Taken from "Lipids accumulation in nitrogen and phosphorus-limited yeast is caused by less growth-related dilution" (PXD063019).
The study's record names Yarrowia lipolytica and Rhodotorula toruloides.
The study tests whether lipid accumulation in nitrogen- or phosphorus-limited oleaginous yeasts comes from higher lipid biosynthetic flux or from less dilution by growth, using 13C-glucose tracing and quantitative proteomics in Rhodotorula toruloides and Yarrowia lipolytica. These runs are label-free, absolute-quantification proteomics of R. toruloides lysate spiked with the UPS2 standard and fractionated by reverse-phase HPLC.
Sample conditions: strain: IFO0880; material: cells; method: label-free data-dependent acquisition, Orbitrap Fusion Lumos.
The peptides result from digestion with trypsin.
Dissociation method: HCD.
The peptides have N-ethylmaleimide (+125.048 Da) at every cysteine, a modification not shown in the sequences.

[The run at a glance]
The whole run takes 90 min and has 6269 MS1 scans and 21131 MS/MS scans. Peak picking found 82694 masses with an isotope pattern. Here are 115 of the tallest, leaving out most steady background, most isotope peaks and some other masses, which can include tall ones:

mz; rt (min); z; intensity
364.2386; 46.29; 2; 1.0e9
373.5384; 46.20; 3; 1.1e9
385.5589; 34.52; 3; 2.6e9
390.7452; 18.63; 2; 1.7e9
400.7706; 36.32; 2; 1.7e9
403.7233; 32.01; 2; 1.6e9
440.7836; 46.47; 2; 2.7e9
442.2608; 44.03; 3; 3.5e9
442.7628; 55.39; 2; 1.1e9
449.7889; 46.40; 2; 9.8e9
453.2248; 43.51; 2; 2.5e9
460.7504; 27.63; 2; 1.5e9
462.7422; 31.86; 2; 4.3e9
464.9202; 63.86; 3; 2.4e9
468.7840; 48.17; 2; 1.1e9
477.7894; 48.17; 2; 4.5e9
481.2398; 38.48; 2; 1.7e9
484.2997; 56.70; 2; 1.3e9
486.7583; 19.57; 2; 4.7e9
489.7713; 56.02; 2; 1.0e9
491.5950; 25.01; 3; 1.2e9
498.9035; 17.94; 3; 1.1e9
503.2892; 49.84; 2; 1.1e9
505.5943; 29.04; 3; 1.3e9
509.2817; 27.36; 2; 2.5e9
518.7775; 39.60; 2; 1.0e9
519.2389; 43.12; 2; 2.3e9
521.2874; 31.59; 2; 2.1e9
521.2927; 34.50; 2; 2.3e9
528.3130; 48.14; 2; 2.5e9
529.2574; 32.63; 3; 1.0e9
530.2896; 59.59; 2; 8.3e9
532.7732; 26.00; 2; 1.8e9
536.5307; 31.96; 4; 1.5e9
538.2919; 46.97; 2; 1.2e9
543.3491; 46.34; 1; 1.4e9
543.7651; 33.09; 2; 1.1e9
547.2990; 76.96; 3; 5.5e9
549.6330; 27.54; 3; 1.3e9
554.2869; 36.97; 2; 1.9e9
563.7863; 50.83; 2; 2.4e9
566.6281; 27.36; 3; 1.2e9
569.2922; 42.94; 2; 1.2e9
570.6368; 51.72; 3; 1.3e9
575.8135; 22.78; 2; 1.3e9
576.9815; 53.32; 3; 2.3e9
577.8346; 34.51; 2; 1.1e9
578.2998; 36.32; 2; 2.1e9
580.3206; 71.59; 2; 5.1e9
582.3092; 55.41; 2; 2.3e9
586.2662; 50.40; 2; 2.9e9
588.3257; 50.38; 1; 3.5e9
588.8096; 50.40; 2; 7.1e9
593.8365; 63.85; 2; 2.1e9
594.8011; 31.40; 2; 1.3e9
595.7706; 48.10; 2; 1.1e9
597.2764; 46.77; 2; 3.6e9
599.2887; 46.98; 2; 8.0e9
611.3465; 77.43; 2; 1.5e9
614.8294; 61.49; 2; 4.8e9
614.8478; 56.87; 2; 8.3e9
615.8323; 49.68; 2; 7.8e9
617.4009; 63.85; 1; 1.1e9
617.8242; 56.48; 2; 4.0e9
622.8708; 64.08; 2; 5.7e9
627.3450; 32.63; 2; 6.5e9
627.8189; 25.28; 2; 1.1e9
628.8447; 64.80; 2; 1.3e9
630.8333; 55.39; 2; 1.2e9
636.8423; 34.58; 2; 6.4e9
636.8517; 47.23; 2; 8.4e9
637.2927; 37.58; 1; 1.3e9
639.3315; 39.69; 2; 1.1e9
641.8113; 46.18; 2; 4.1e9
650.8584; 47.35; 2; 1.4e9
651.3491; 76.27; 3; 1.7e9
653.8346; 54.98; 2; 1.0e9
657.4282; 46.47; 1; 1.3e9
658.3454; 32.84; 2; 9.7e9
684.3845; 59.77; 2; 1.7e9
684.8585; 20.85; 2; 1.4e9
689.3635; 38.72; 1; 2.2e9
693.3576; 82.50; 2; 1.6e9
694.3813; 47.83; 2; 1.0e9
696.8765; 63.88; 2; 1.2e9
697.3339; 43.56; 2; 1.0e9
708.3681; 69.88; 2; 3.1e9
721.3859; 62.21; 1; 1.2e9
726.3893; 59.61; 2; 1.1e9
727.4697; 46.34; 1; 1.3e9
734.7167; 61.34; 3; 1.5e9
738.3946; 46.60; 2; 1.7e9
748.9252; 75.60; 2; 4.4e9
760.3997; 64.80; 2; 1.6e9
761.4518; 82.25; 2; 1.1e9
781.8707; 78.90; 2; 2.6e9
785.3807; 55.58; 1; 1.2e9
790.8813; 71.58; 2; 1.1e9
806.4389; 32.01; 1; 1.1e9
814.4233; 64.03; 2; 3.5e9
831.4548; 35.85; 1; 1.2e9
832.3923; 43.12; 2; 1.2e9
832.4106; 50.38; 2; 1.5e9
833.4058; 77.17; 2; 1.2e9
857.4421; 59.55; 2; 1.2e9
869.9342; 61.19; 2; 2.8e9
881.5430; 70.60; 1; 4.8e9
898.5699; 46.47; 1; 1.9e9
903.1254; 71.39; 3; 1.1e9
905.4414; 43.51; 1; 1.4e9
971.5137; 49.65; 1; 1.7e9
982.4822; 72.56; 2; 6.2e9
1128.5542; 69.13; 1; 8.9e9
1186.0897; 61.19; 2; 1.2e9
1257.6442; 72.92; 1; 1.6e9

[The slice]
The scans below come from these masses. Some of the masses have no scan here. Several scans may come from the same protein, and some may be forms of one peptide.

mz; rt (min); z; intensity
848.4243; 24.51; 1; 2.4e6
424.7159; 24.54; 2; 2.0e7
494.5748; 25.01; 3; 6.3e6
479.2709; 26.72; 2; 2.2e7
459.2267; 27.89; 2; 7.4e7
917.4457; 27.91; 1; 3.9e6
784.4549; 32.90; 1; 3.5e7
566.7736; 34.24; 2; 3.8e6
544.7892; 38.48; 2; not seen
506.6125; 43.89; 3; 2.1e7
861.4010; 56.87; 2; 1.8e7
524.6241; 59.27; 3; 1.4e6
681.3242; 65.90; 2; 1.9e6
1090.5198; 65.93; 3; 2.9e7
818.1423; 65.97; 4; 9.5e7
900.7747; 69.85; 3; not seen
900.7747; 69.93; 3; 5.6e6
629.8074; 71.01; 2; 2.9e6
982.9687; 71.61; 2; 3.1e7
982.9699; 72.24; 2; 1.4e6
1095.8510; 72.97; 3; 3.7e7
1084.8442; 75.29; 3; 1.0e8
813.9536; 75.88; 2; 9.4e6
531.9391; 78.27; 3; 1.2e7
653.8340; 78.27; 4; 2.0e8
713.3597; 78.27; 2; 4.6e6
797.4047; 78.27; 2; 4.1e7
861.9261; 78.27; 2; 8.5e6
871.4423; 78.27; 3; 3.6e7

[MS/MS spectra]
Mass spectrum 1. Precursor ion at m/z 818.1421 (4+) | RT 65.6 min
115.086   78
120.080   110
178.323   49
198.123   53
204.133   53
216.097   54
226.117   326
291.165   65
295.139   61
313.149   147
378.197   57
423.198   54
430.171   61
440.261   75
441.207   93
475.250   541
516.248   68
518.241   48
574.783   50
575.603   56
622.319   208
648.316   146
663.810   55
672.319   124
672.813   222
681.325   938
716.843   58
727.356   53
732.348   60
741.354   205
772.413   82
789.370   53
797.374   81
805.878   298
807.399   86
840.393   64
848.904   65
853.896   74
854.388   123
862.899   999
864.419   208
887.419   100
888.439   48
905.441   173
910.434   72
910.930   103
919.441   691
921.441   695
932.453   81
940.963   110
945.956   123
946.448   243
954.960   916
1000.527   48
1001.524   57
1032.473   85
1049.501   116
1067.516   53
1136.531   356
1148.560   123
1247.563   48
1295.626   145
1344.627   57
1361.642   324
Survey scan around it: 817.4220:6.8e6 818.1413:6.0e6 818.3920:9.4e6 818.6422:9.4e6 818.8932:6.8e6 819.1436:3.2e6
Marked peaks: b15++ = 862.90, y14++ = 681.33, b17++ = 954.96, y10+ = 921.44, b16++ = 919.44, y5+ = 475.25, y12+ = 1136.53, PQ internal = 226.12, y14+ = 1361.64, b14++ = 805.88, y14-NH3++ = 672.81, y6+ = 622.32, y9+ = 864.42, b13++ = 741.35, PQS internal = 313.15, b12++ = 648.32, b12+ = 1295.63, y14-H2O++ = 672.32, b17-H2O++ = 945.96, b11+ = 1148.56, b15-NH3++ = 854.39, y11+ = 1049.50, Imm-F = 120.08, b16-NH3++ = 910.93, PQSQ internal = 441.21, y8+ = 807.40, y11-NH3+ = 1032.47, b8+ = 797.37, b15-H2O++ = 853.90, b16-H2O++ = 910.43, y11-H2O++ = 516.25, y3+ = 291.17, PQS-H2O internal = 295.14, WEN internal = 430.17, b13-H2O++ = 732.35, y15++ = 716.84, y14-NH3+ = 1344.63, y4+ = 378.20, b15+++ = 575.60, QS internal = 216.10, b19++ = 1067.52, y2+ = 204.13, PQ-CO internal = 198.12, b11++ = 574.78, y13-NH3+ = 1247.56, b10++ = 518.24
Top hit: FNGGGHINHTLFWENLAPQSQGGGQFPSSGK, secure
Source protein: Superoxide dismutase (AAT19DRAFT_15909, A0A2T0A5F0)

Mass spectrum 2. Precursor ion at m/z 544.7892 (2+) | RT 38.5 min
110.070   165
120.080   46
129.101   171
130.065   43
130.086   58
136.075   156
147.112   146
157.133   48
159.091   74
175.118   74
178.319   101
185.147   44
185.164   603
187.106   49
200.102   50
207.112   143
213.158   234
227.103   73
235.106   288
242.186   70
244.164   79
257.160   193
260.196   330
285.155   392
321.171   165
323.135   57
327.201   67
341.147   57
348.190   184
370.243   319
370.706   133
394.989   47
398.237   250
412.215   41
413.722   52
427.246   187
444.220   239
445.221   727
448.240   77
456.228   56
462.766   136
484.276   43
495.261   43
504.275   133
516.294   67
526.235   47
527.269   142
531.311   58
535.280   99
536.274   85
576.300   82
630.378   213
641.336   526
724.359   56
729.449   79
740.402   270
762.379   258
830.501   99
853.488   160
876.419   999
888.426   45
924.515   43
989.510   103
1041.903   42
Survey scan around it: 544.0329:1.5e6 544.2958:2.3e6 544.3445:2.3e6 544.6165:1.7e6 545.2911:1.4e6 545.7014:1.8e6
Marked peaks: y7+ = 876.42, a2+ = 185.16, b5+ = 641.34, y6+ = 762.38, b2+ = 213.16, y1-H2O+ = 129.10, y1+ = 147.11, y8+ = 989.51, precursor-NH3++ = 536.27, y5+ = 576.30, y4+ = 448.24, Imm-W = 159.09, b3+ = 327.20, y1-NH3+ = 130.09, y8++ = 495.26
Top hit: VINWQTAEK, secure
Source protein: Superoxide dismutase (AAT19DRAFT_15909, A0A2T0A5F0)

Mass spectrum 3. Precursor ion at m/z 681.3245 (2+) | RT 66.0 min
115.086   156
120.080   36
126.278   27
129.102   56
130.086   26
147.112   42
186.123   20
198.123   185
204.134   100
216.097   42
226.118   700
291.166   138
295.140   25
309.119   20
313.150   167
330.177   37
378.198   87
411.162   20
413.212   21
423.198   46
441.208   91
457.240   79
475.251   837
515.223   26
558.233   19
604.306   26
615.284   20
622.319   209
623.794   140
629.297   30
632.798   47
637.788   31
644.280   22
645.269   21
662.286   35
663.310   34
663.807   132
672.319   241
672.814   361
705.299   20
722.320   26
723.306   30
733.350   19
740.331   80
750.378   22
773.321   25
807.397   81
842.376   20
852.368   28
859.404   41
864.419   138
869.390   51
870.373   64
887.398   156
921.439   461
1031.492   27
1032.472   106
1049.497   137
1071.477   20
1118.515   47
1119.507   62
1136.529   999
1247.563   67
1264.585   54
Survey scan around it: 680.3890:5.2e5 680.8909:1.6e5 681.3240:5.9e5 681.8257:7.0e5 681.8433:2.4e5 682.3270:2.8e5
Compared with scan 1, this peptide measures about 1907.90 Da lighter. Shared peaks include that scan's y4+, y5+, y6+, y8+, y9+, y10+, y11+ and y12+.
Marked peaks: y12+ = 1136.53, y5+ = 475.25, b2+ = 226.12, y10+ = 921.44, precursor-NH3++ = 672.81, precursor-H2O++ = 672.32, y6+ = 622.32, a2+ = 198.12, b3+ = 313.15, b9+ = 887.40, y13-H2O++ = 623.79, y3+ = 291.17, y9+ = 864.42, y11+ = 1049.50, y11-NH3+ = 1032.47, y2+ = 204.13, b4+ = 441.21, y4+ = 378.20, y8+ = 807.40, b8+ = 740.33, y5-H2O+ = 457.24, y13-NH3+ = 1247.56, b9-NH3+ = 870.37, y12-NH3+ = 1119.51, y1-H2O+ = 129.10, y13+ = 1264.59, b9-H2O+ = 869.39, y12-H2O+ = 1118.52, y13++ = 632.80, b4-H2O+ = 423.20, QS internal = 216.10, y1+ = 147.11, a9+ = 859.40, Imm-F = 120.08, b8-NH3+ = 723.31, y11-H2O+ = 1031.49, b8-H2O+ = 722.32, y6-H2O+ = 604.31, y1-NH3+ = 130.09, b3-H2O+ = 295.14, y7+ = 750.38, a4+ = 413.21, y2-H2O+ = 186.12, b11+ = 1071.48, y7-NH3+ = 733.35
Top hit: PQSQGGGQFPSSGK, secure
Source protein: Superoxide dismutase (AAT19DRAFT_15909, A0A2T0A5F0)

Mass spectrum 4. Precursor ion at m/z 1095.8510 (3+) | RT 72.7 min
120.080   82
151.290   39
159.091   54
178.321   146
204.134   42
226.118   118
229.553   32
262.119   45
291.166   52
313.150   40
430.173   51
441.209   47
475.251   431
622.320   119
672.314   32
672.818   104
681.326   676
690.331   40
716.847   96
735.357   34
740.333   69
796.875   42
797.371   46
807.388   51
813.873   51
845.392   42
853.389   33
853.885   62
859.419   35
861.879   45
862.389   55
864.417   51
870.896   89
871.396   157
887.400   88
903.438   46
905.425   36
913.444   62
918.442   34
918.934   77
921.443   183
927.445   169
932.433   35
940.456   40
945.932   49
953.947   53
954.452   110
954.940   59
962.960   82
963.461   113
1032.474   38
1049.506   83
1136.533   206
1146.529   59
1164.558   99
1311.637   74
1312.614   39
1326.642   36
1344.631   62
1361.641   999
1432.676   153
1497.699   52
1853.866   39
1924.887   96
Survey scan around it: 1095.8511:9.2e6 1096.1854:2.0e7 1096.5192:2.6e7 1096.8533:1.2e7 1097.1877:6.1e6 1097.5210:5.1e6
Compared with scan 1, the neutral mass is about 15.99 Da heavier. Recurring here: scan 1's y8+, y9+, y10+, y11+, y12+, y14+, y14++ and y15++. Shifted by that mass, divided by the ion's charge: that scan's b11+ to 1164.56, b12+ to 1311.64, b14++ to 813.87, b15++ to 870.90, b16++ to 927.45.
Marked peaks: y14+ = 1361.64, y14++ = 681.33, y5+ = 475.25, y12+ = 1136.53, y10+ = 921.44, b16++ = 927.45, b15++ 13C = 871.40, y15+ = 1432.68, y6+ = 622.32, PQ internal = 226.12, b17++ 13C = 963.46, b17-NH3++ = 954.45, y14-NH3++ = 672.82, b11+ = 1164.56, b17+ = 1924.89, y15++ = 716.85, b15++ = 870.90, y11+ = 1049.51, Imm-F = 120.08, b17++ = 962.96, b16-NH3++ = 918.93, b12+ = 1311.64, y14-NH3+ = 1344.63, b11-H2O+ = 1146.53, b15-NH3++ = 862.39, Imm-W = 159.09, b17-H2O++ = 953.95, y3+ = 291.17, b13+ = 1497.70, WEN internal = 430.17, b14++ = 813.87, y8+ = 807.39, y9+ = 864.42, PQSQ internal = 441.21, y10-H2O+ = 903.44, b8+ = 797.37, b2+ = 262.12, b15-H2O++ = 861.88, y2+ = 204.13, PQS internal = 313.15, b16+ = 1853.87, y11-NH3+ = 1032.47, b16-H2O++ = 918.44, y14-H2O++ = 672.31
Top hit: FNGGGHINH[Oxidation]TLFWENLAPQSQGGGQFPSSGK, favoured / FNGGGH[Oxidation]INHTLFWENLAPQSQGGGQFPSSGK, outside chance
These differ only in where the modification sits.
Source protein: Superoxide dismutase (AAT19DRAFT_15909, A0A2T0A5F0), if the peptide is right

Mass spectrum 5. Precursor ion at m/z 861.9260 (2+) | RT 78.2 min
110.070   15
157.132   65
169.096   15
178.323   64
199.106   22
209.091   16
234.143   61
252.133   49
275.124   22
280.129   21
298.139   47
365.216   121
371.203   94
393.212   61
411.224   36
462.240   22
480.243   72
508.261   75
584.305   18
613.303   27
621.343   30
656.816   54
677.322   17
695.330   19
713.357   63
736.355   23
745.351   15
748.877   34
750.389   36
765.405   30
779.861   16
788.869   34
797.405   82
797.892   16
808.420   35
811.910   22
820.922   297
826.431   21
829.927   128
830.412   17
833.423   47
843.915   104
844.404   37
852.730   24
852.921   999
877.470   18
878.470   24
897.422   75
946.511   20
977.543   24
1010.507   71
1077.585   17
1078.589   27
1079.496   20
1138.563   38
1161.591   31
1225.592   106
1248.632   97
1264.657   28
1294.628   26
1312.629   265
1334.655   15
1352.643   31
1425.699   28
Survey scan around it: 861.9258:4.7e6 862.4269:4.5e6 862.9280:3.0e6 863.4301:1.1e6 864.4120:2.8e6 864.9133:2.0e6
Marked peaks: precursor-H2O++ = 852.92, y11+ = 1312.63, precursor-CH4SO++ = 829.93, y10+ = 1225.59, y11-CH4SO+ = 1248.63, y3+ = 371.20, y14++ = 797.41, y7+ = 897.42, y4+ = 508.26, b5-H2O+ = 480.24, y8+ = 1010.51, y2+ = 234.14, b4-H2O+ = 393.21, y11++ = 656.82, y7-CH4SO+ = 833.42, b3+ = 298.14, y9+ = 1138.56, y6+ = 750.39, b4+ = 411.22, b8-H2O+ = 808.42, b14++ = 788.87, y13++ = 748.88, y10-CH4SO+ = 1161.59, b12+ = 1352.64, y14-CH4SO++ = 765.41, y5+ = 621.34, y12+ = 1425.70, y10++ = 613.30, y11-H2O+ = 1294.63, b13-H2O++ = 736.36, a2+ = 199.11, HH internal = 275.12, b8+ = 826.43, b3-H2O+ = 280.13, y8-CH4SO+ = 946.51, b7-H2O+ = 695.33, PAISSQ internal = 584.31, b14-H2O++ = 779.86, b2-H2O+ = 209.09, b13++ = 745.35, b12-H2O+ = 1334.66, Imm-H = 110.07, PA internal = 169.10
Top hit: EPAISSQIM[Oxidation]ELHHSK, secure
Source protein: Superoxide dismutase (AAT19DRAFT_15909, A0A2T0A5F0)

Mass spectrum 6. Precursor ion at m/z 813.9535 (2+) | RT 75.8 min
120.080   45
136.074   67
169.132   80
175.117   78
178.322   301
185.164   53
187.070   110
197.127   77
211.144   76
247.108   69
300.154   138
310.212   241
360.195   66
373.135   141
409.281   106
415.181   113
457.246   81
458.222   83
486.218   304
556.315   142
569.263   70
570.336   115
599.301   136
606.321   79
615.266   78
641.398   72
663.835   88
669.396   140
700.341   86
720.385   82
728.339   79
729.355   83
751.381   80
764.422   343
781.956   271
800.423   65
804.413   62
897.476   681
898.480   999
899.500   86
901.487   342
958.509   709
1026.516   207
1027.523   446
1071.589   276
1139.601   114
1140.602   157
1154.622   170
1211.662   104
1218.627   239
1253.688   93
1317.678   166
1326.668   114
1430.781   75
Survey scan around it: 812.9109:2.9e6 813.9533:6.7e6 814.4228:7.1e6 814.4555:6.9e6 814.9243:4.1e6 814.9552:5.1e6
Marked peaks: y10+ = 958.51, y15++ = 764.42, y9+ = 901.49, y11+ = 1071.59, precursor-CH4SO++ = 781.96, b3+ = 310.21, y12+ = 1218.63, y12-CH4SO+ = 1154.62, b5+ = 556.32, b6+ = 669.40, b4+ = 409.28, PIVM[Oxidation] internal = 457.25, a2+ = 169.13, y1+ = 175.12, b2+ = 197.13, y14+ = 1430.78, IVM[Oxidation] internal = 360.20, Imm-F = 120.08
Top hit: VPIVM[Oxidation]IGPGTGVAPFR, secure
Source protein: NADPH--cytochrome P450 reductase (AAT19DRAFT_13286, A0A2T0AE44)

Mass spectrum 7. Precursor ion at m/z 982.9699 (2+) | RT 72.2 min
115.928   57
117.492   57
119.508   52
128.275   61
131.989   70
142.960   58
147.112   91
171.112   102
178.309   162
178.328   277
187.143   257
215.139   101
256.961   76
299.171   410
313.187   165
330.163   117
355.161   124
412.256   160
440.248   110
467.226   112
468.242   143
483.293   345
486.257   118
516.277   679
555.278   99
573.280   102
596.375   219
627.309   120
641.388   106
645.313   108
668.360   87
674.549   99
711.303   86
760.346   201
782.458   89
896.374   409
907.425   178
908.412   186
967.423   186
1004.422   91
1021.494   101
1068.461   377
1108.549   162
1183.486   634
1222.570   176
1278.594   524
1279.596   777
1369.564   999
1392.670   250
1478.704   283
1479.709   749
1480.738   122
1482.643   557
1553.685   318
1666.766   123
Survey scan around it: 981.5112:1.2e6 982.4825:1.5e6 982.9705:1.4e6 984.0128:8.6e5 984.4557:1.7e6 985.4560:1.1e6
Marked peaks: y11+ = 1369.56, y10+ = 1183.49, y12+ = 1482.64, b3+ = 299.17, y7+ = 896.37, y9+ = 1068.46, b5+ = 483.29, y13+ = 1553.69, b6+ = 596.38, y8+ = 967.42, QLA internal = 313.19, b4+ = 412.26, y14+ = 1666.77, y3+ = 467.23, b2+ = 171.11, b7+ = 782.46, y5+ = 711.30
Top hit: AVQLALWDTAGQEDYER, secure
Source protein: Ras family-domain containing protein (AAT19DRAFT_10776, A0A2S9ZXW9)
Another precursor seems to contribute: TLDGVSIGNSLFDEPGSQK (2+, m/z 982.48): y1+ = 147.11, b2+ = 215.14, b3+ = 330.16, b5+ = 486.26, y5+ = 516.28, y7+ = 760.35, y12+ = 1278.59, y14+ = 1478.70

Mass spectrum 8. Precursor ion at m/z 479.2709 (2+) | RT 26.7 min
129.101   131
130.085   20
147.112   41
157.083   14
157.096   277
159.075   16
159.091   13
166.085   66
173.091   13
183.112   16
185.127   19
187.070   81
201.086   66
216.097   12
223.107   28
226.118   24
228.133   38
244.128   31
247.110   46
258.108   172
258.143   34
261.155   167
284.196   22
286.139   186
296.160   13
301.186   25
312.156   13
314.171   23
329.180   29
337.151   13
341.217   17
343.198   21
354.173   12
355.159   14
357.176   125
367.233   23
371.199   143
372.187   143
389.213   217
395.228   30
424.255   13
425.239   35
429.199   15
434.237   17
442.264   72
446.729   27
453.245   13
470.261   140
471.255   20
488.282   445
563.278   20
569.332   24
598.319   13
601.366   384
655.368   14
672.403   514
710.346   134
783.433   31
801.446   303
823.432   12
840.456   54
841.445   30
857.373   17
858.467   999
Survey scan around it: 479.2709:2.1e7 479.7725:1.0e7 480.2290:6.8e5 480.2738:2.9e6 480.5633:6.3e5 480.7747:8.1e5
Marked peaks: y8+ = 858.47, y6+ = 672.40, y4+ = 488.28, y5+ = 601.37, y7+ = 801.45, b2+ = 157.10, y3+ = 389.21, b3+ = 286.14, GEA internal = 258.11, y2+ = 261.16, y3-NH3+ = 372.19, b5+ = 470.26, a2+ = 129.10, b4+ = 357.18, GE internal = 187.07, a5+ = 442.26, EA internal = 201.09, y8-H2O+ = 840.46, y1+ = 147.11, VQ internal = 228.13, a3+ = 258.14, y2-NH3+ = 244.13, y7-H2O+ = 783.43, y8-NH3+ = 841.45, a4+ = 329.18, y5++ = 301.19, b6+ = 569.33, EAL internal = 314.17, ALV internal = 284.20, y1-NH3+ = 130.09, y4-NH3+ = 471.26, AL internal = 185.13, LVQ internal = 341.22, GE-CO internal = 159.08, EAL-H2O internal = 296.16, EA-CO internal = 173.09
Top hit: VGEALVQNK, secure
Source protein: NADPH--cytochrome P450 reductase (AAT19DRAFT_13286, A0A2T0AE44)

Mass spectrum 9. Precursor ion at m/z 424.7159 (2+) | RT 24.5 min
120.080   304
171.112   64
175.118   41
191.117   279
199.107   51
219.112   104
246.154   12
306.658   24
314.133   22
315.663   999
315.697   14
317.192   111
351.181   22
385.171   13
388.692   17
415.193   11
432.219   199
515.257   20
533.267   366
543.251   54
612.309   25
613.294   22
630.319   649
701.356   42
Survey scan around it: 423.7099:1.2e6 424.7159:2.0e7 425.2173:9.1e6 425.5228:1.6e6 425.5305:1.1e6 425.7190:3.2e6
Marked peaks: y6++ = 315.66, y6+ = 630.32, y5+ = 533.27, Imm-F = 120.08, a2+ = 191.12, y4+ = 432.22, y3+ = 317.19, b2+ = 219.11, PT-CO internal = 171.11, PT internal = 199.11, y7+ = 701.36, y1+ = 175.12, y6-H2O+ = 612.31, y6-H2O++ = 306.66, PTD internal = 314.13, y7++ = 351.18, y6-NH3+ = 613.29, y5-H2O+ = 515.26, APTD internal = 385.17, y2+ = 246.15, y4-NH3+ = 415.19
Top hit: FAPTDAAR, secure
Source protein: NADPH--cytochrome P450 reductase (AAT19DRAFT_13286, A0A2T0AE44)

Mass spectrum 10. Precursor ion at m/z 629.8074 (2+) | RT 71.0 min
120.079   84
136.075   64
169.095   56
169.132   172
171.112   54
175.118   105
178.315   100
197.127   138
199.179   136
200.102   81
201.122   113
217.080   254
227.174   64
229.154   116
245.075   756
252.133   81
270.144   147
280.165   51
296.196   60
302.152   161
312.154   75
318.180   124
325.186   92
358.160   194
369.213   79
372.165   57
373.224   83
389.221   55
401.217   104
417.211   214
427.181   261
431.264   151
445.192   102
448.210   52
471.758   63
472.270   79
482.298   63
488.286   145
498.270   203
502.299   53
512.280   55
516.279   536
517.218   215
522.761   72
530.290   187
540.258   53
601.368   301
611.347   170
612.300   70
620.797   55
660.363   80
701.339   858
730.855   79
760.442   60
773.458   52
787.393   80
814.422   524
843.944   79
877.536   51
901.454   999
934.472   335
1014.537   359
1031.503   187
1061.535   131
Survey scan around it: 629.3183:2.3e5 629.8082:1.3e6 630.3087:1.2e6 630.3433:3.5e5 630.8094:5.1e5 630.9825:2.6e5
Marked peaks: y7+ = 901.45, y5+ = 701.34, b2+ = 245.08, y6+ = 814.42, y8+ = 1014.54, b4-H2O+ = 427.18, a2+ = 217.08, y3+ = 517.22, b3+ = 358.16, LS internal = 201.12, y1+ = 175.12, b4+ = 445.19, precursor-H2O++ = 620.80
Top hit: DELSLALCNR, secure
Source protein: Uncharacterized protein (FGENESH: predicted gene_8.488, A0A0K3CJF7)

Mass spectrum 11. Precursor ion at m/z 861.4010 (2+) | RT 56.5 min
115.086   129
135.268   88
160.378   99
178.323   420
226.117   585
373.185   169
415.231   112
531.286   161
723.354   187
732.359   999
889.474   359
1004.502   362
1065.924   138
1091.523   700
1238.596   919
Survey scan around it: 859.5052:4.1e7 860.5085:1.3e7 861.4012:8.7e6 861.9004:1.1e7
Marked peaks: y13++ = 732.36, y11+ = 1238.60, y10+ = 1091.52, PQ internal = 226.12, y9+ = 1004.50, y8+ = 889.47, y13-H2O++ = 723.35, PQF internal = 373.19, y4+ = 531.29
Top hit: EEPQFSN[Deamidated]GTSLENLR, probable
Source protein: NADPH--cytochrome P450 reductase (AAT19DRAFT_13286, A0A2T0AE44)

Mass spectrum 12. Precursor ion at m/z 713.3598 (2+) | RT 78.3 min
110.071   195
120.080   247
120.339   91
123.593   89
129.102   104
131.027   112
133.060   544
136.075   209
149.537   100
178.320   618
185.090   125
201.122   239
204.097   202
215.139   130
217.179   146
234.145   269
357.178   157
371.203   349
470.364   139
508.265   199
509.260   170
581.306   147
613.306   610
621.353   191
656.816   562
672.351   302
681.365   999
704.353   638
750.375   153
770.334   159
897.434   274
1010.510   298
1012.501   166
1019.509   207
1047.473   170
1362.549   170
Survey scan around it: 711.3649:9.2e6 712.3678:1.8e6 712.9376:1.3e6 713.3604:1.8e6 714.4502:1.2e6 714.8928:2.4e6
Compared with scan 5, this peptide measures about 297.13 Da lighter. The two peak together, so the shorter may have broken off the longer in the ion source. Recurring here: scan 5's y3+, y4+, y5+, y6+, y7+, y8+, y10++ and y11++.
Marked peaks: precursor-CH4SO++ = 681.37, precursor-H2O++ = 704.35, y10++ = 613.31, y11++ = 656.82, y3+ = 371.20, y8+ = 1010.51, y7+ = 897.43, y2+ = 234.15, b2+ = 201.12, y4+ = 508.27, Imm-H = 110.07, y5+ = 621.35, y6+ = 750.38, y10-CH4SO++ = 581.31, y1-H2O+ = 129.10
Top hit: ISSQIM[Oxidation]ELHHSK, secure
Source protein: Superoxide dismutase (AAT19DRAFT_15909, A0A2T0A5F0)

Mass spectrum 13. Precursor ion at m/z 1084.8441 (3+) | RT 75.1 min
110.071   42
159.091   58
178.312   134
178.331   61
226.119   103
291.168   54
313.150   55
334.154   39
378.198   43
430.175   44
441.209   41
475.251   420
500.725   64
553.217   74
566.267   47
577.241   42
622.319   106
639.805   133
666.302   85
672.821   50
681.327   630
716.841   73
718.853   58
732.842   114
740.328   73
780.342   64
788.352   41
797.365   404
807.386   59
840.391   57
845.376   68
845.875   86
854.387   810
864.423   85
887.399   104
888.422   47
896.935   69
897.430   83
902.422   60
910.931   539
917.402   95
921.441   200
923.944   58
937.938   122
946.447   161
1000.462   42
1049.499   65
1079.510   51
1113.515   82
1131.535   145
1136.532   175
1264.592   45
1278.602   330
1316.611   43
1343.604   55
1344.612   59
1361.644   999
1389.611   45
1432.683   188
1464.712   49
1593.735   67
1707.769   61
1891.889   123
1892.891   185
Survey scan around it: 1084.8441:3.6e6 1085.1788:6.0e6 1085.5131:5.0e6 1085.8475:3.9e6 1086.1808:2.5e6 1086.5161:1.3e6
Relative to scan 1, this peptide measures about 17.03 Da lighter. The peaks in common include scan 1's y6+, y9+, y10+, y11+, y12+, y14+, y14++ and y15++. Shifted by that mass, divided by the ion's charge: that scan's b8+ to 780.34, b11+ to 1131.54, b11++ to 566.27, b12+ to 1278.60, b12++ to 639.81.
Marked peaks: y14+ = 1361.64, b15++ = 854.39, y14++ = 681.33, b16++ = 910.93, y5+ = 475.25, b14++ = 797.37, b12+ = 1278.60, y10+ = 921.44, y15+ = 1432.68, b17+ 13C = 1892.89, y12+ = 1136.53, b17++ = 946.45, b11+ = 1131.54, b12++ = 639.81, b17+ = 1891.89, b17-NH3++ = 937.94, b13++ = 732.84, y6+ = 622.32, PQ internal = 226.12, b9+ = 917.40, b15-NH3++ = 845.88, y9+ = 864.42, b7+ = 666.30, b11-H2O+ = 1113.52, b6+ = 553.22, y15++ = 716.84, b15-H2O++ = 845.38, b14+ = 1593.74, y11+ = 1049.50, b8+ = 780.34, b10-H2O++ = 500.73, b15+ = 1707.77, b16-NH3++ = 902.42, y14-NH3+ = 1344.61, Imm-W = 159.09, PQS internal = 313.15, y3+ = 291.17, b11++ = 566.27, y13+ = 1264.59, WEN internal = 430.18, y4+ = 378.20, FWEN internal = 577.24, Imm-H = 110.07, PQSQ internal = 441.21, FW internal = 334.15
Top hit: FN[Ammonia-loss]GGGHINHTLFWENLAPQSQGGGQFPSSGK, favoured
Source protein: Superoxide dismutase (AAT19DRAFT_15909, A0A2T0A5F0), if the peptide is right

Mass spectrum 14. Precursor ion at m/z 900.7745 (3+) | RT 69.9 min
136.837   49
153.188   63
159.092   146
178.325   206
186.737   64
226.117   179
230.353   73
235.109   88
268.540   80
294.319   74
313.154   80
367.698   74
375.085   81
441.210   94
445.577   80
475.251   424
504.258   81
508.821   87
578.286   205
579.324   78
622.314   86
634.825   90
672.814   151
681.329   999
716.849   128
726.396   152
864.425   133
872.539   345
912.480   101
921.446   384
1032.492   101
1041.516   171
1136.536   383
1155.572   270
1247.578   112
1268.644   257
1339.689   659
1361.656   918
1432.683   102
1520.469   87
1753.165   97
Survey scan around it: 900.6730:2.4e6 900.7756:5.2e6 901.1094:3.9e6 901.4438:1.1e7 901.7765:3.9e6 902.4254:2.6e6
Against scan 1, the neutral mass is about 569.24 Da lighter. The peaks in common include scan 1's y5+, y6+, y9+, y10+, y12+, y14+, y14++ and y15++. Shifted by that mass, divided by the ion's charge: that scan's b11+ to 579.32 (b5+ here), b12+ to 726.40 (b6+ here), b15++ to 578.29 (b9++ here), b16++ to 634.83 (b10++ here).
Marked peaks: y14++ = 681.33, y14+ = 1361.66, b11+ = 1339.69, y5+ = 475.25, y10+ = 921.45, y12+ = 1136.54, b9+ = 1155.57, b10+ = 1268.64, b9++ = 578.29, PQ internal = 226.12, b8+ = 1041.52, b6+ = 726.40, y14-NH3++ = 672.81, Imm-W = 159.09, y9+ = 864.43, y15++ = 716.85, y13-NH3+ = 1247.58, y15+ = 1432.68, b7+ = 912.48, y11-NH3+ = 1032.49, PQSQ internal = 441.21, b10++ = 634.83, y6+ = 622.31, PQS internal = 313.15, b5+ = 579.32
Top hit: INHTLFWENLAPQSQGGGQFPSSGK, secure
Source protein: Superoxide dismutase (AAT19DRAFT_15909, A0A2T0A5F0)

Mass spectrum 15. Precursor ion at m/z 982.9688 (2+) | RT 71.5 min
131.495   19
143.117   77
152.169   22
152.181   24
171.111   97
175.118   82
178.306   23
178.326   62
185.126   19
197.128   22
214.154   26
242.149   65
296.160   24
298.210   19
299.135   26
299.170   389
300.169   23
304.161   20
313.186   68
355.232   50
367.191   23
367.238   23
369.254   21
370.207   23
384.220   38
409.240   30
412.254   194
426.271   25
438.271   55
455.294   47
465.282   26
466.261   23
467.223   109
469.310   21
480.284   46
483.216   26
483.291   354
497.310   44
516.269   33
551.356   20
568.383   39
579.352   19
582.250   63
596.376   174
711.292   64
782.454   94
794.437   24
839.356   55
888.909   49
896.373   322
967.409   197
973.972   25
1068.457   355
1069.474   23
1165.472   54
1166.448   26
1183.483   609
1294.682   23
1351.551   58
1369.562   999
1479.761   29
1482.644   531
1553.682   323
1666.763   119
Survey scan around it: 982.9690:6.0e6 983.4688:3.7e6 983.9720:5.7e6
The same precursor as scan 7. The peaks in common include scan 7's y7+, y8+, y9+, y10+, y11+, y12+, y13+ and y14+.
Marked peaks: y11+ = 1369.56, y10+ = 1183.48, y12+ = 1482.64, b3+ = 299.17, y9+ = 1068.46, b5+ = 483.29, y13+ = 1553.68, y7+ = 896.37, y8+ = 967.41, b4+ = 412.25, b6+ = 596.38, y14+ = 1666.76, y3+ = 467.22, b2+ = 171.11, b7+ = 782.45, y1+ = 175.12, a2+ = 143.12, QLA internal = 313.19, QL internal = 242.15, y5+ = 711.29, y4+ = 582.25, y11-H2O+ = 1351.55, y6+ = 839.36, y10-H2O+ = 1165.47, y15-H2O++ = 888.91, a5+ = 455.29, a6+ = 568.38, y10-NH3+ = 1166.45, b5-H2O+ = 465.28, QL-CO internal = 214.15, QLAL internal = 426.27, b5-NH3+ = 466.26, LW internal = 300.17, y2+ = 304.16, b6-NH3+ = 579.35, LA internal = 185.13, LAL internal = 298.21
Top hit: AVQLALWDTAGQEDYER, secure
Source protein: Ras family-domain containing protein (AAT19DRAFT_10776, A0A2S9ZXW9)

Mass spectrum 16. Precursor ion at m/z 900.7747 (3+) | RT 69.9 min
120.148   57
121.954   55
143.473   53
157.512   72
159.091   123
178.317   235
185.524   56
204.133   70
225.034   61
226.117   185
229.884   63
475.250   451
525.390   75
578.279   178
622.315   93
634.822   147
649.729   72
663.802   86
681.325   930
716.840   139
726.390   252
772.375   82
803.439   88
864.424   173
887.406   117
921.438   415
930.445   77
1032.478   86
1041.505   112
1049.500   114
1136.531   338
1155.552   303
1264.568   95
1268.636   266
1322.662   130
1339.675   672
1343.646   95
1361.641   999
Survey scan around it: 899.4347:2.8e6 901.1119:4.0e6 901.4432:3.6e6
The same precursor as scan 14 and at about the same time. The peaks in common include scan 14's y5+, y6+, y9+, y10+, y12+, y14+, y14++ and y15++.
Marked peaks: y14+ = 1361.64, y14++ = 681.33, b11+ = 1339.68, y5+ = 475.25, y10+ = 921.44, y12+ = 1136.53, b9+ = 1155.55, b10+ = 1268.64, b6+ = 726.39, PQ internal = 226.12, b9++ = 578.28, y9+ = 864.42, b10++ = 634.82, y15++ = 716.84, b11-NH3+ = 1322.66, Imm-W = 159.09, y11+ = 1049.50, b8+ = 1041.51, y6+ = 622.32, y11-NH3+ = 1032.48, y2+ = 204.13
Top hit: INHTLFWENLAPQSQGGGQFPSSGK, secure
Source protein: Superoxide dismutase (AAT19DRAFT_15909, A0A2T0A5F0)

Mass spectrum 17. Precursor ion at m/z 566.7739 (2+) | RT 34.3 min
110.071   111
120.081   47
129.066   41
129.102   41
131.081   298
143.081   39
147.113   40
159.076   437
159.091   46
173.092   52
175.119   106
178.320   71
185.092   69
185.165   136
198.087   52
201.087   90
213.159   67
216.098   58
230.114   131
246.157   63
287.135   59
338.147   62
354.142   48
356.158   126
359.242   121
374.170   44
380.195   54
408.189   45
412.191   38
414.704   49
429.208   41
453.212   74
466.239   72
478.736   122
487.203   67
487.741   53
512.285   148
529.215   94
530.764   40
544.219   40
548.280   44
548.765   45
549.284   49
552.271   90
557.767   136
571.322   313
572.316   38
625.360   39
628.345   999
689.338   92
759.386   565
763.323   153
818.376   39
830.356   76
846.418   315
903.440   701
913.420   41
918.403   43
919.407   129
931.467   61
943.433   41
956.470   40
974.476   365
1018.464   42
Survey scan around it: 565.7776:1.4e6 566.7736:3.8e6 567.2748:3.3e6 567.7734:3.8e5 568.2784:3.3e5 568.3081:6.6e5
Marked peaks: y6+ = 628.35, y9+ = 903.44, y7+ = 759.39, b2+ = 159.08, y10+ = 974.48, y8+ = 846.42, y5+ = 571.32, a2+ = 131.08, precursor-H2O++ = 557.77, b3+ = 230.11, b5-H2O+ = 356.16, y10-H2O++ = 478.74, y3+ = 359.24, y1+ = 175.12, b6-H2O+ = 487.20, y2+ = 246.16, b4+ = 287.14, AGS internal = 216.10, y7++ = 380.20, y10++ = 487.74, AGS-H2O internal = 198.09, y8-H2O++ = 414.70, b5+ = 374.17, AG internal = 129.07, y10-H2O+ = 956.47, b7-H2O+ = 544.22, AA internal = 143.08
Top hit: SAAGSMGPDLAR, secure
Source protein: Eisosome component PIL1/LSP1 (B0I71DRAFT_136692, A0A1H6PIX6, Yarrowia lipolytica)

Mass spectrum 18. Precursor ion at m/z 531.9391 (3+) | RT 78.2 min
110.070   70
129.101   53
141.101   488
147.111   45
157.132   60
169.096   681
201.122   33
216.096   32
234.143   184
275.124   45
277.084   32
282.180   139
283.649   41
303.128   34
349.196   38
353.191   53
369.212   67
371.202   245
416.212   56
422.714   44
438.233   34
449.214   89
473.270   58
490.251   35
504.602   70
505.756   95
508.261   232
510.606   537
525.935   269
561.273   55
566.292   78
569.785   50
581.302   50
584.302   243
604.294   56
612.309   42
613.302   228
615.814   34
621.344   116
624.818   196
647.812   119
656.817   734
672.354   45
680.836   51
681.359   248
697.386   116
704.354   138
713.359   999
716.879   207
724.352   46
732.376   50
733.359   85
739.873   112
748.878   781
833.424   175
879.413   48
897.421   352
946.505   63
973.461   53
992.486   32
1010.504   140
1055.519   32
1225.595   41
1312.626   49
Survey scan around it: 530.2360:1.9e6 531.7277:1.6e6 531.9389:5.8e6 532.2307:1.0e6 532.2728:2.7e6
Relative to scan 5, the neutral mass is about 129.04 Da lighter. The two peak together, so the shorter may have broken off the longer in the ion source. Recurring here: that scan's y5+, y7+, y8+, y10+, y10++, y11+, y11++ and y13++. Moved by the same mass, divided by the ion's charge: that scan's b3+ to 169.10 (b2+ here), b4+ to 282.18 (b3+ here), b8+ to 697.39 (b7+ here), b13++ to 680.84 (b12++ here), b14++ to 724.35 (b13++ here).
Marked peaks: y12++ = 713.36, y13++ = 748.88, y11++ = 656.82, b2+ = 169.10, precursor-CH4SO+++ = 510.61, a2+ = 141.10, y7+ = 897.42, precursor-H2O+++ = 525.94, y12-CH4SO++ = 681.36, y3+ = 371.20, b6+ = 584.30, y4+ = 508.26, y10++ = 613.30, y13-CH4SO++ = 716.88, y11-CH4SO++ = 624.82, y2+ = 234.14, y7-CH4SO+ = 833.42, y8+ = 1010.50, b3+ = 282.18, y12-H2O++ = 704.35, y11-H2O++ = 647.81, b7+ = 697.39, y5+ = 621.34, y13-H2O++ = 739.87, y8++ = 505.76, y7++ = 449.21, y6-NH3+ = 733.36, b6-H2O+ = 566.29, Imm-H = 110.07, b4+ = 369.21, y8-CH4SO+ = 946.51, y10-H2O++ = 604.29, ISSQ internal = 416.21, y9-NH3++ = 561.27, b9+ = 973.46, y3-H2O+ = 353.19, y1-H2O+ = 129.10, b12++ = 680.84, y9++ = 569.79, y6-H2O+ = 732.38, y10-CH4SO++ = 581.30, y11+ = 1312.63, y7-H2O+ = 879.41, b13++ = 724.35, y1+ = 147.11, HH internal = 275.12, b11++ = 612.31, y10+ = 1225.60, y4-H2O+ = 490.25, SSQ internal = 303.13, b5-H2O+ = 438.23, IS internal = 201.12, y8-H2O+ = 992.49, SQ internal = 216.10, M[Oxidation]E internal = 277.08
Top hit: PAISSQIM[Oxidation]ELHHSK, secure
Source protein: Superoxide dismutase (AAT19DRAFT_15909, A0A2T0A5F0)

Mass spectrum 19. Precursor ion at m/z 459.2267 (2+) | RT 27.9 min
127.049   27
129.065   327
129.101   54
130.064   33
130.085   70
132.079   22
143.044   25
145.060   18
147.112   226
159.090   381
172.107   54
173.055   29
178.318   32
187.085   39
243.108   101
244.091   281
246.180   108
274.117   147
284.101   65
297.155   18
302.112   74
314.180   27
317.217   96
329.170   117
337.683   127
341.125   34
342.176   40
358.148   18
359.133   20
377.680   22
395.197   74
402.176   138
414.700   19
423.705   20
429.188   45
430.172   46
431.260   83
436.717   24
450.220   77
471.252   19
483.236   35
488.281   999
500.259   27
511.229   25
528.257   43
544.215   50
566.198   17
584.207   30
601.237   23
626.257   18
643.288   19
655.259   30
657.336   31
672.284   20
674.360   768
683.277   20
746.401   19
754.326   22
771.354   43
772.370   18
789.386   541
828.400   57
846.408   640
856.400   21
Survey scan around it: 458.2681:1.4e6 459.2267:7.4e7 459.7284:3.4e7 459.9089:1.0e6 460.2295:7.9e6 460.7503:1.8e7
Marked peaks: y5+ = 488.28, y6+ = 674.36, y8+ = 846.41, y7+ = 789.39, Imm-W = 159.09, b2+ = 129.07, b3+ = 244.09, y1+ = 147.11, DW-CO internal = 274.12, a4+ = 402.18, y6++ = 337.68, y6-NH3++ = 329.17, y2+ = 246.18, GNA internal = 243.11, y3+ = 317.22, y4+ = 431.26, precursor-H2O++ = 450.22, y7++ = 395.20, DW internal = 302.11, y1-NH3+ = 130.09, y8-H2O+ = 828.40, y1-H2O+ = 129.10, b4+ = 430.17, WGNA internal = 429.19, GNAV internal = 342.18, y6-NH3+ = 657.34, b6-NH3+ = 584.21, GD internal = 173.06, b6+ = 601.24, GDW internal = 359.13, y8++ = 423.71, y8-H2O++ = 414.70, y5-NH3+ = 471.25, GD-CO internal = 145.06, WGN internal = 358.15, y7-NH3+ = 772.37
Top hit: AGDWGNAVK, secure
Source protein: Uncharacterized protein (FGENESH: predicted gene_8.488, A0A0K3CJF7)

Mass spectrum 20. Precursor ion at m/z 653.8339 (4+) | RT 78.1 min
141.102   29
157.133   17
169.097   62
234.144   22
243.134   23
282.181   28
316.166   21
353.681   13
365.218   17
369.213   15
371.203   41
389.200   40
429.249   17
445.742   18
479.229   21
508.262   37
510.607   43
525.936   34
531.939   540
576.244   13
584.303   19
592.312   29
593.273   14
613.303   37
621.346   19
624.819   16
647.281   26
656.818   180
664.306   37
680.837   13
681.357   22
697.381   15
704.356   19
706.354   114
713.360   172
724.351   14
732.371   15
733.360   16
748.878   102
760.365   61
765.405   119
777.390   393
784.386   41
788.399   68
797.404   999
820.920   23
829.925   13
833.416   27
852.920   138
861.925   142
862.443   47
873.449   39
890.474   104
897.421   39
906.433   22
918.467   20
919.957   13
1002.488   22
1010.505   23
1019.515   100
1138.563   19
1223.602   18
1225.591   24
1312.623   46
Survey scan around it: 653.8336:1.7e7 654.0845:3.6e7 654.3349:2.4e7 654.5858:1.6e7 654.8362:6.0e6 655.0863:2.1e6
Against scan 5, this peptide measures about 889.47 Da heavier. The two peak together, so the shorter may have broken off the longer in the ion source. Shared peaks include scan 5's y8+, y9+, y10+, y10++, y11+, y11++, y13++ and y14++.
Marked peaks: y14++ = 797.40, y14+++ = 531.94, b7+ = 777.39, y11++ = 656.82, y12++ = 713.36, y15++ = 861.93, y15-H2O++ = 852.92, y14-CH4SO++ = 765.41, b6+ = 706.35, b8+ = 890.47, y13++ = 748.88, b9+ = 1019.52, y14-H2O++ = 788.40, PA internal = 169.10, b7-NH3+ = 760.37, y11+ = 1312.62, y3+ = 371.20, y7+ = 897.42, b8-NH3+ = 873.45, y10++ = 613.30, PFAYNA internal = 664.31, y4+ = 508.26, PA-CO internal = 141.10, b5+ = 592.31, PAI internal = 282.18, y10+ = 1225.59, y8+ = 1010.51, LE internal = 243.13, b9-NH3+ = 1002.49, y2+ = 234.14, y12-CH4SO++ = 681.36, PFA internal = 316.17, PFAY internal = 479.23, y16++ = 918.47, PAISSQ internal = 584.30, y12-H2O++ = 704.36, y9+ = 1138.56, y5+ = 621.35, b4+ = 429.25, y11-CH4SO++ = 624.82, y6-NH3+ = 733.36, y6-H2O+ = 732.37, PAIS internal = 369.21, PFAYN internal = 593.27, y15-CH4SO++ = 829.93
Top hit: LPFAYNALEPAISSQIM[Oxidation]ELHHSK, secure
Source protein: Superoxide dismutase (AAT19DRAFT_15909, A0A2T0A5F0)

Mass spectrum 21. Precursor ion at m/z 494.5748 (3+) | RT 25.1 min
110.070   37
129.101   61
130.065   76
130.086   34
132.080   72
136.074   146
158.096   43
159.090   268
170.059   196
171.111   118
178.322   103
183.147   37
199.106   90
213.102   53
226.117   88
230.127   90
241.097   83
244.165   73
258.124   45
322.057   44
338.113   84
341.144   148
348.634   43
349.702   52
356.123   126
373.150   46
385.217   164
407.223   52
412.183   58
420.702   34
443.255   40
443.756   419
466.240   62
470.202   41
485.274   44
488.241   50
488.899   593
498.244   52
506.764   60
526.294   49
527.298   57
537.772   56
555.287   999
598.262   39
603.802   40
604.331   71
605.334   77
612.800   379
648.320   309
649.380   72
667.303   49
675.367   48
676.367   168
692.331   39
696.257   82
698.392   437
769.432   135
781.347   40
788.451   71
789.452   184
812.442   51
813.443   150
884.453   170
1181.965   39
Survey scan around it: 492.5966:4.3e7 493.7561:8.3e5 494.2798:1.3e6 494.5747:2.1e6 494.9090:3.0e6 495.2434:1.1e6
Marked peaks: y11++ = 555.29, precursor-NH3+++ = 488.90, y7+ = 698.39, y12++ = 612.80, y13++ = 648.32, Imm-W = 159.09, y9+ = 884.45, y8++ = 385.22, DPQ internal = 341.14, y8+ = 769.43, a2+ = 230.13, PQ internal = 226.12, b6-NH3+ = 696.26, y1-H2O+ = 129.10, y10++ = 506.76, ADPQ internal = 412.18, y5-NH3+ = 527.30, y7++ = 349.70, y10-NH3++ = 498.24, b3+ = 373.15, b2+ = 258.12, b4+ = 470.20, y12-H2O++ = 603.80, b5+ = 598.26, y1-NH3+ = 130.09
Top hit: WADPQDAPGRGPSK, secure
Source protein: Serine/threonine-protein phosphatase (FGENESH: predicted gene_8.454, A0A0K3CIF2)

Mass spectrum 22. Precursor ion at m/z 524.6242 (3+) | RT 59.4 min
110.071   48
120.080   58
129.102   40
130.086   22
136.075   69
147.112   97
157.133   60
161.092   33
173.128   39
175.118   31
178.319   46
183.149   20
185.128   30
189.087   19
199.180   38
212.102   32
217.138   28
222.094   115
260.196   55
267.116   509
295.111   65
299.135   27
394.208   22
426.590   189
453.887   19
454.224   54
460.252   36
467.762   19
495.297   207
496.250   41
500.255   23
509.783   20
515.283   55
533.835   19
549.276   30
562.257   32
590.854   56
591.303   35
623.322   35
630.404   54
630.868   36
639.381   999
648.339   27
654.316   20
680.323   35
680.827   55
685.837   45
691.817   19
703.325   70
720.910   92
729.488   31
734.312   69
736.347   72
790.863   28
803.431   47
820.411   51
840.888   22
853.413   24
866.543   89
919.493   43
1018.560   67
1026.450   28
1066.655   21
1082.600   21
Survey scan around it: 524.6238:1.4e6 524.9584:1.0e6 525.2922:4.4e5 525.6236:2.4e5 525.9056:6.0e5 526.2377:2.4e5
Marked peaks: y12++ = 639.38, a2+ = 267.12, y12+++ = 426.59, y1+ = 147.11, y13++ = 720.91, y8+ = 866.54, Imm-Y = 136.08, b2+ = 295.11, y11++ = 590.85, y2+ = 260.20, Imm-H = 110.07, y1-H2O+ = 129.10, y12-NH3++ = 630.87, PN internal = 212.10, y7+ = 729.49, PNSIH internal = 549.28, PNS internal = 299.14, y1-NH3+ = 130.09, y10+ = 1066.66, y10++ = 533.84
Top hit: MYPNSIHVTAVVLK, secure
Source protein: NADPH--cytochrome P450 reductase (AAT19DRAFT_13286, A0A2T0AE44)

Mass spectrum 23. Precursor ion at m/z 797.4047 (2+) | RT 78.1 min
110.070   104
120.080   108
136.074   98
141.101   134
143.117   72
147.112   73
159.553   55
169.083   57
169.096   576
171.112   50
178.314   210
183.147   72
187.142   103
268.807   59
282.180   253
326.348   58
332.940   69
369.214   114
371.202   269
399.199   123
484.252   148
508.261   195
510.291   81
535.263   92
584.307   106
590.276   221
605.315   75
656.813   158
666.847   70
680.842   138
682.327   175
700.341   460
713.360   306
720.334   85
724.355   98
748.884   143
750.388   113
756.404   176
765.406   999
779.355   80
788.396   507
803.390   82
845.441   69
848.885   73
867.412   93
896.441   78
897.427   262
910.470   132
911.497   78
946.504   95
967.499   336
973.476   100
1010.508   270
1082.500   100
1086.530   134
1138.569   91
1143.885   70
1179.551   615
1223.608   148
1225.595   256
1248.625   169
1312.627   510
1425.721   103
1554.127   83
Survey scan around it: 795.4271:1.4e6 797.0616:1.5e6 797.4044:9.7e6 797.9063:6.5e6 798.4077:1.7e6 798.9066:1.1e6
Same neutral mass as scan 18, in a different charge state and at about the same time. The peaks in common include scan 18's y4+, y7+, y8+, y10+, y11+, y11++, y12++ and y13++.
Marked peaks: precursor-CH4SO++ = 765.41, b2+ = 169.10, y11+ = 1312.63, precursor-H2O++ = 788.40, y12++ = 713.36, y8+ = 1010.51, y3+ = 371.20, y7+ = 897.43, y10+ = 1225.60, b3+ = 282.18, y4+ = 508.26, y11-CH4SO+ = 1248.63, y11++ = 656.81, b11+ = 1223.61, y13++ = 748.88, b12++ = 680.84, b10+ = 1086.53, a2+ = 141.10, b4+ = 369.21, y6+ = 750.39, b6+ = 584.31, Imm-H = 110.07, y12+ = 1425.72, b9+ = 973.48, b13++ = 724.36, y8-CH4SO+ = 946.50, y9+ = 1138.57, y1+ = 147.11
Top hit: PAISSQIM[Oxidation]ELHHSK, secure
Source protein: Superoxide dismutase (AAT19DRAFT_15909, A0A2T0A5F0)

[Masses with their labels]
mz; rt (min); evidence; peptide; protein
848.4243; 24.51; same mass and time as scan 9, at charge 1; FAPTDAAR; NADPH--cytochrome P450 reductase (A0A2T0AE44)
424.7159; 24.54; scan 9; FAPTDAAR; NADPH--cytochrome P450 reductase (A0A2T0AE44)
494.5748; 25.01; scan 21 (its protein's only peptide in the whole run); WADPQDAPGRGPSK; Serine/threonine-protein phosphatase (A0A0K3CIF2) (rests on one peptide)
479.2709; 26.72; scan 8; VGEALVQNK; NADPH--cytochrome P450 reductase (A0A2T0AE44)
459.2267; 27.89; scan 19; AGDWGNAVK; Uncharacterized protein (A0A0K3CJF7)
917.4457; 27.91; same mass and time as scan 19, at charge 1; AGDWGNAVK; Uncharacterized protein (A0A0K3CJF7)
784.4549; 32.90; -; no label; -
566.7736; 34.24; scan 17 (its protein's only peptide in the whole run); SAAGSMGPDLAR; Eisosome component PIL1/LSP1 (A0A1H6PIX6) (rests on one peptide)
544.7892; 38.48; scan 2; VINWQTAEK; Superoxide dismutase (A0A2T0A5F0)
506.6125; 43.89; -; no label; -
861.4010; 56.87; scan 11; EEPQFSN[Deamidated]GTSLENLR; NADPH--cytochrome P450 reductase (A0A2T0AE44)
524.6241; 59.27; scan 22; MYPNSIHVTAVVLK; NADPH--cytochrome P450 reductase (A0A2T0AE44)
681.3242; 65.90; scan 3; PQSQGGGQFPSSGK; Superoxide dismutase (A0A2T0A5F0)
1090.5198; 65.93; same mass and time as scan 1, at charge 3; FNGGGHINHTLFWENLAPQSQGGGQFPSSGK; Superoxide dismutase (A0A2T0A5F0)
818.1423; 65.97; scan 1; FNGGGHINHTLFWENLAPQSQGGGQFPSSGK; Superoxide dismutase (A0A2T0A5F0)
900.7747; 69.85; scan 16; INHTLFWENLAPQSQGGGQFPSSGK; Superoxide dismutase (A0A2T0A5F0)
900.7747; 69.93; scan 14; INHTLFWENLAPQSQGGGQFPSSGK; Superoxide dismutase (A0A2T0A5F0)
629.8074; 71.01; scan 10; DELSLALCNR; Uncharacterized protein (A0A0K3CJF7)
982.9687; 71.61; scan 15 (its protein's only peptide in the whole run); AVQLALWDTAGQEDYER; Ras family-domain containing protein (A0A2S9ZXW9) (rests on one peptide)
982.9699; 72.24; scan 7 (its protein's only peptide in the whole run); AVQLALWDTAGQEDYER; Ras family-domain containing protein (A0A2S9ZXW9) (rests on one peptide)
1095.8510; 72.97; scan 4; FNGGGHINH[Oxidation]TLFWENLAPQSQGGGQFPSSGK (uncertain); Superoxide dismutase (A0A2T0A5F0), if the peptide is right
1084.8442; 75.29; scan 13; FN[Ammonia-loss]GGGHINHTLFWENLAPQSQGGGQFPSSGK (uncertain); Superoxide dismutase (A0A2T0A5F0), if the peptide is right
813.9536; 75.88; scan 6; VPIVM[Oxidation]IGPGTGVAPFR; NADPH--cytochrome P450 reductase (A0A2T0AE44)
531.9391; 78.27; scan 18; PAISSQIM[Oxidation]ELHHSK; Superoxide dismutase (A0A2T0A5F0)
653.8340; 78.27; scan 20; LPFAYNALEPAISSQIM[Oxidation]ELHHSK; Superoxide dismutase (A0A2T0A5F0)
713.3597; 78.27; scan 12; ISSQIM[Oxidation]ELHHSK; Superoxide dismutase (A0A2T0A5F0)
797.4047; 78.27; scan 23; PAISSQIM[Oxidation]ELHHSK; Superoxide dismutase (A0A2T0A5F0)
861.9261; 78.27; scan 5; EPAISSQIM[Oxidation]ELHHSK; Superoxide dismutase (A0A2T0A5F0)
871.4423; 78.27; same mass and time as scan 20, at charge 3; LPFAYNALEPAISSQIM[Oxidation]ELHHSK; Superoxide dismutase (A0A2T0A5F0)

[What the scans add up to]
- Scans 1, 2, 3, 5, 12, 14, 16, 18, 20 and 23: 8 peptides of Superoxide dismutase (AAT19DRAFT_15909, A0A2T0A5F0). These scans cover residues 22-44, 81-111 and 199-207 of its 212 residues. Scans 4 and 13 may belong here too.
- Scans 6, 8, 9, 11 and 22: 5 peptides of NADPH--cytochrome P450 reductase (AAT19DRAFT_13286, A0A2T0AE44). These scans cover residues 149-163, 387-394, 460-473, 549-564 and 650-658 of its 739 residues.
- Scans 10 and 19: 2 peptides of Uncharacterized protein (FGENESH: predicted gene_8.488, A0A0K3CJF7). These scans cover residues 92-100 and 123-132 of its 222 residues.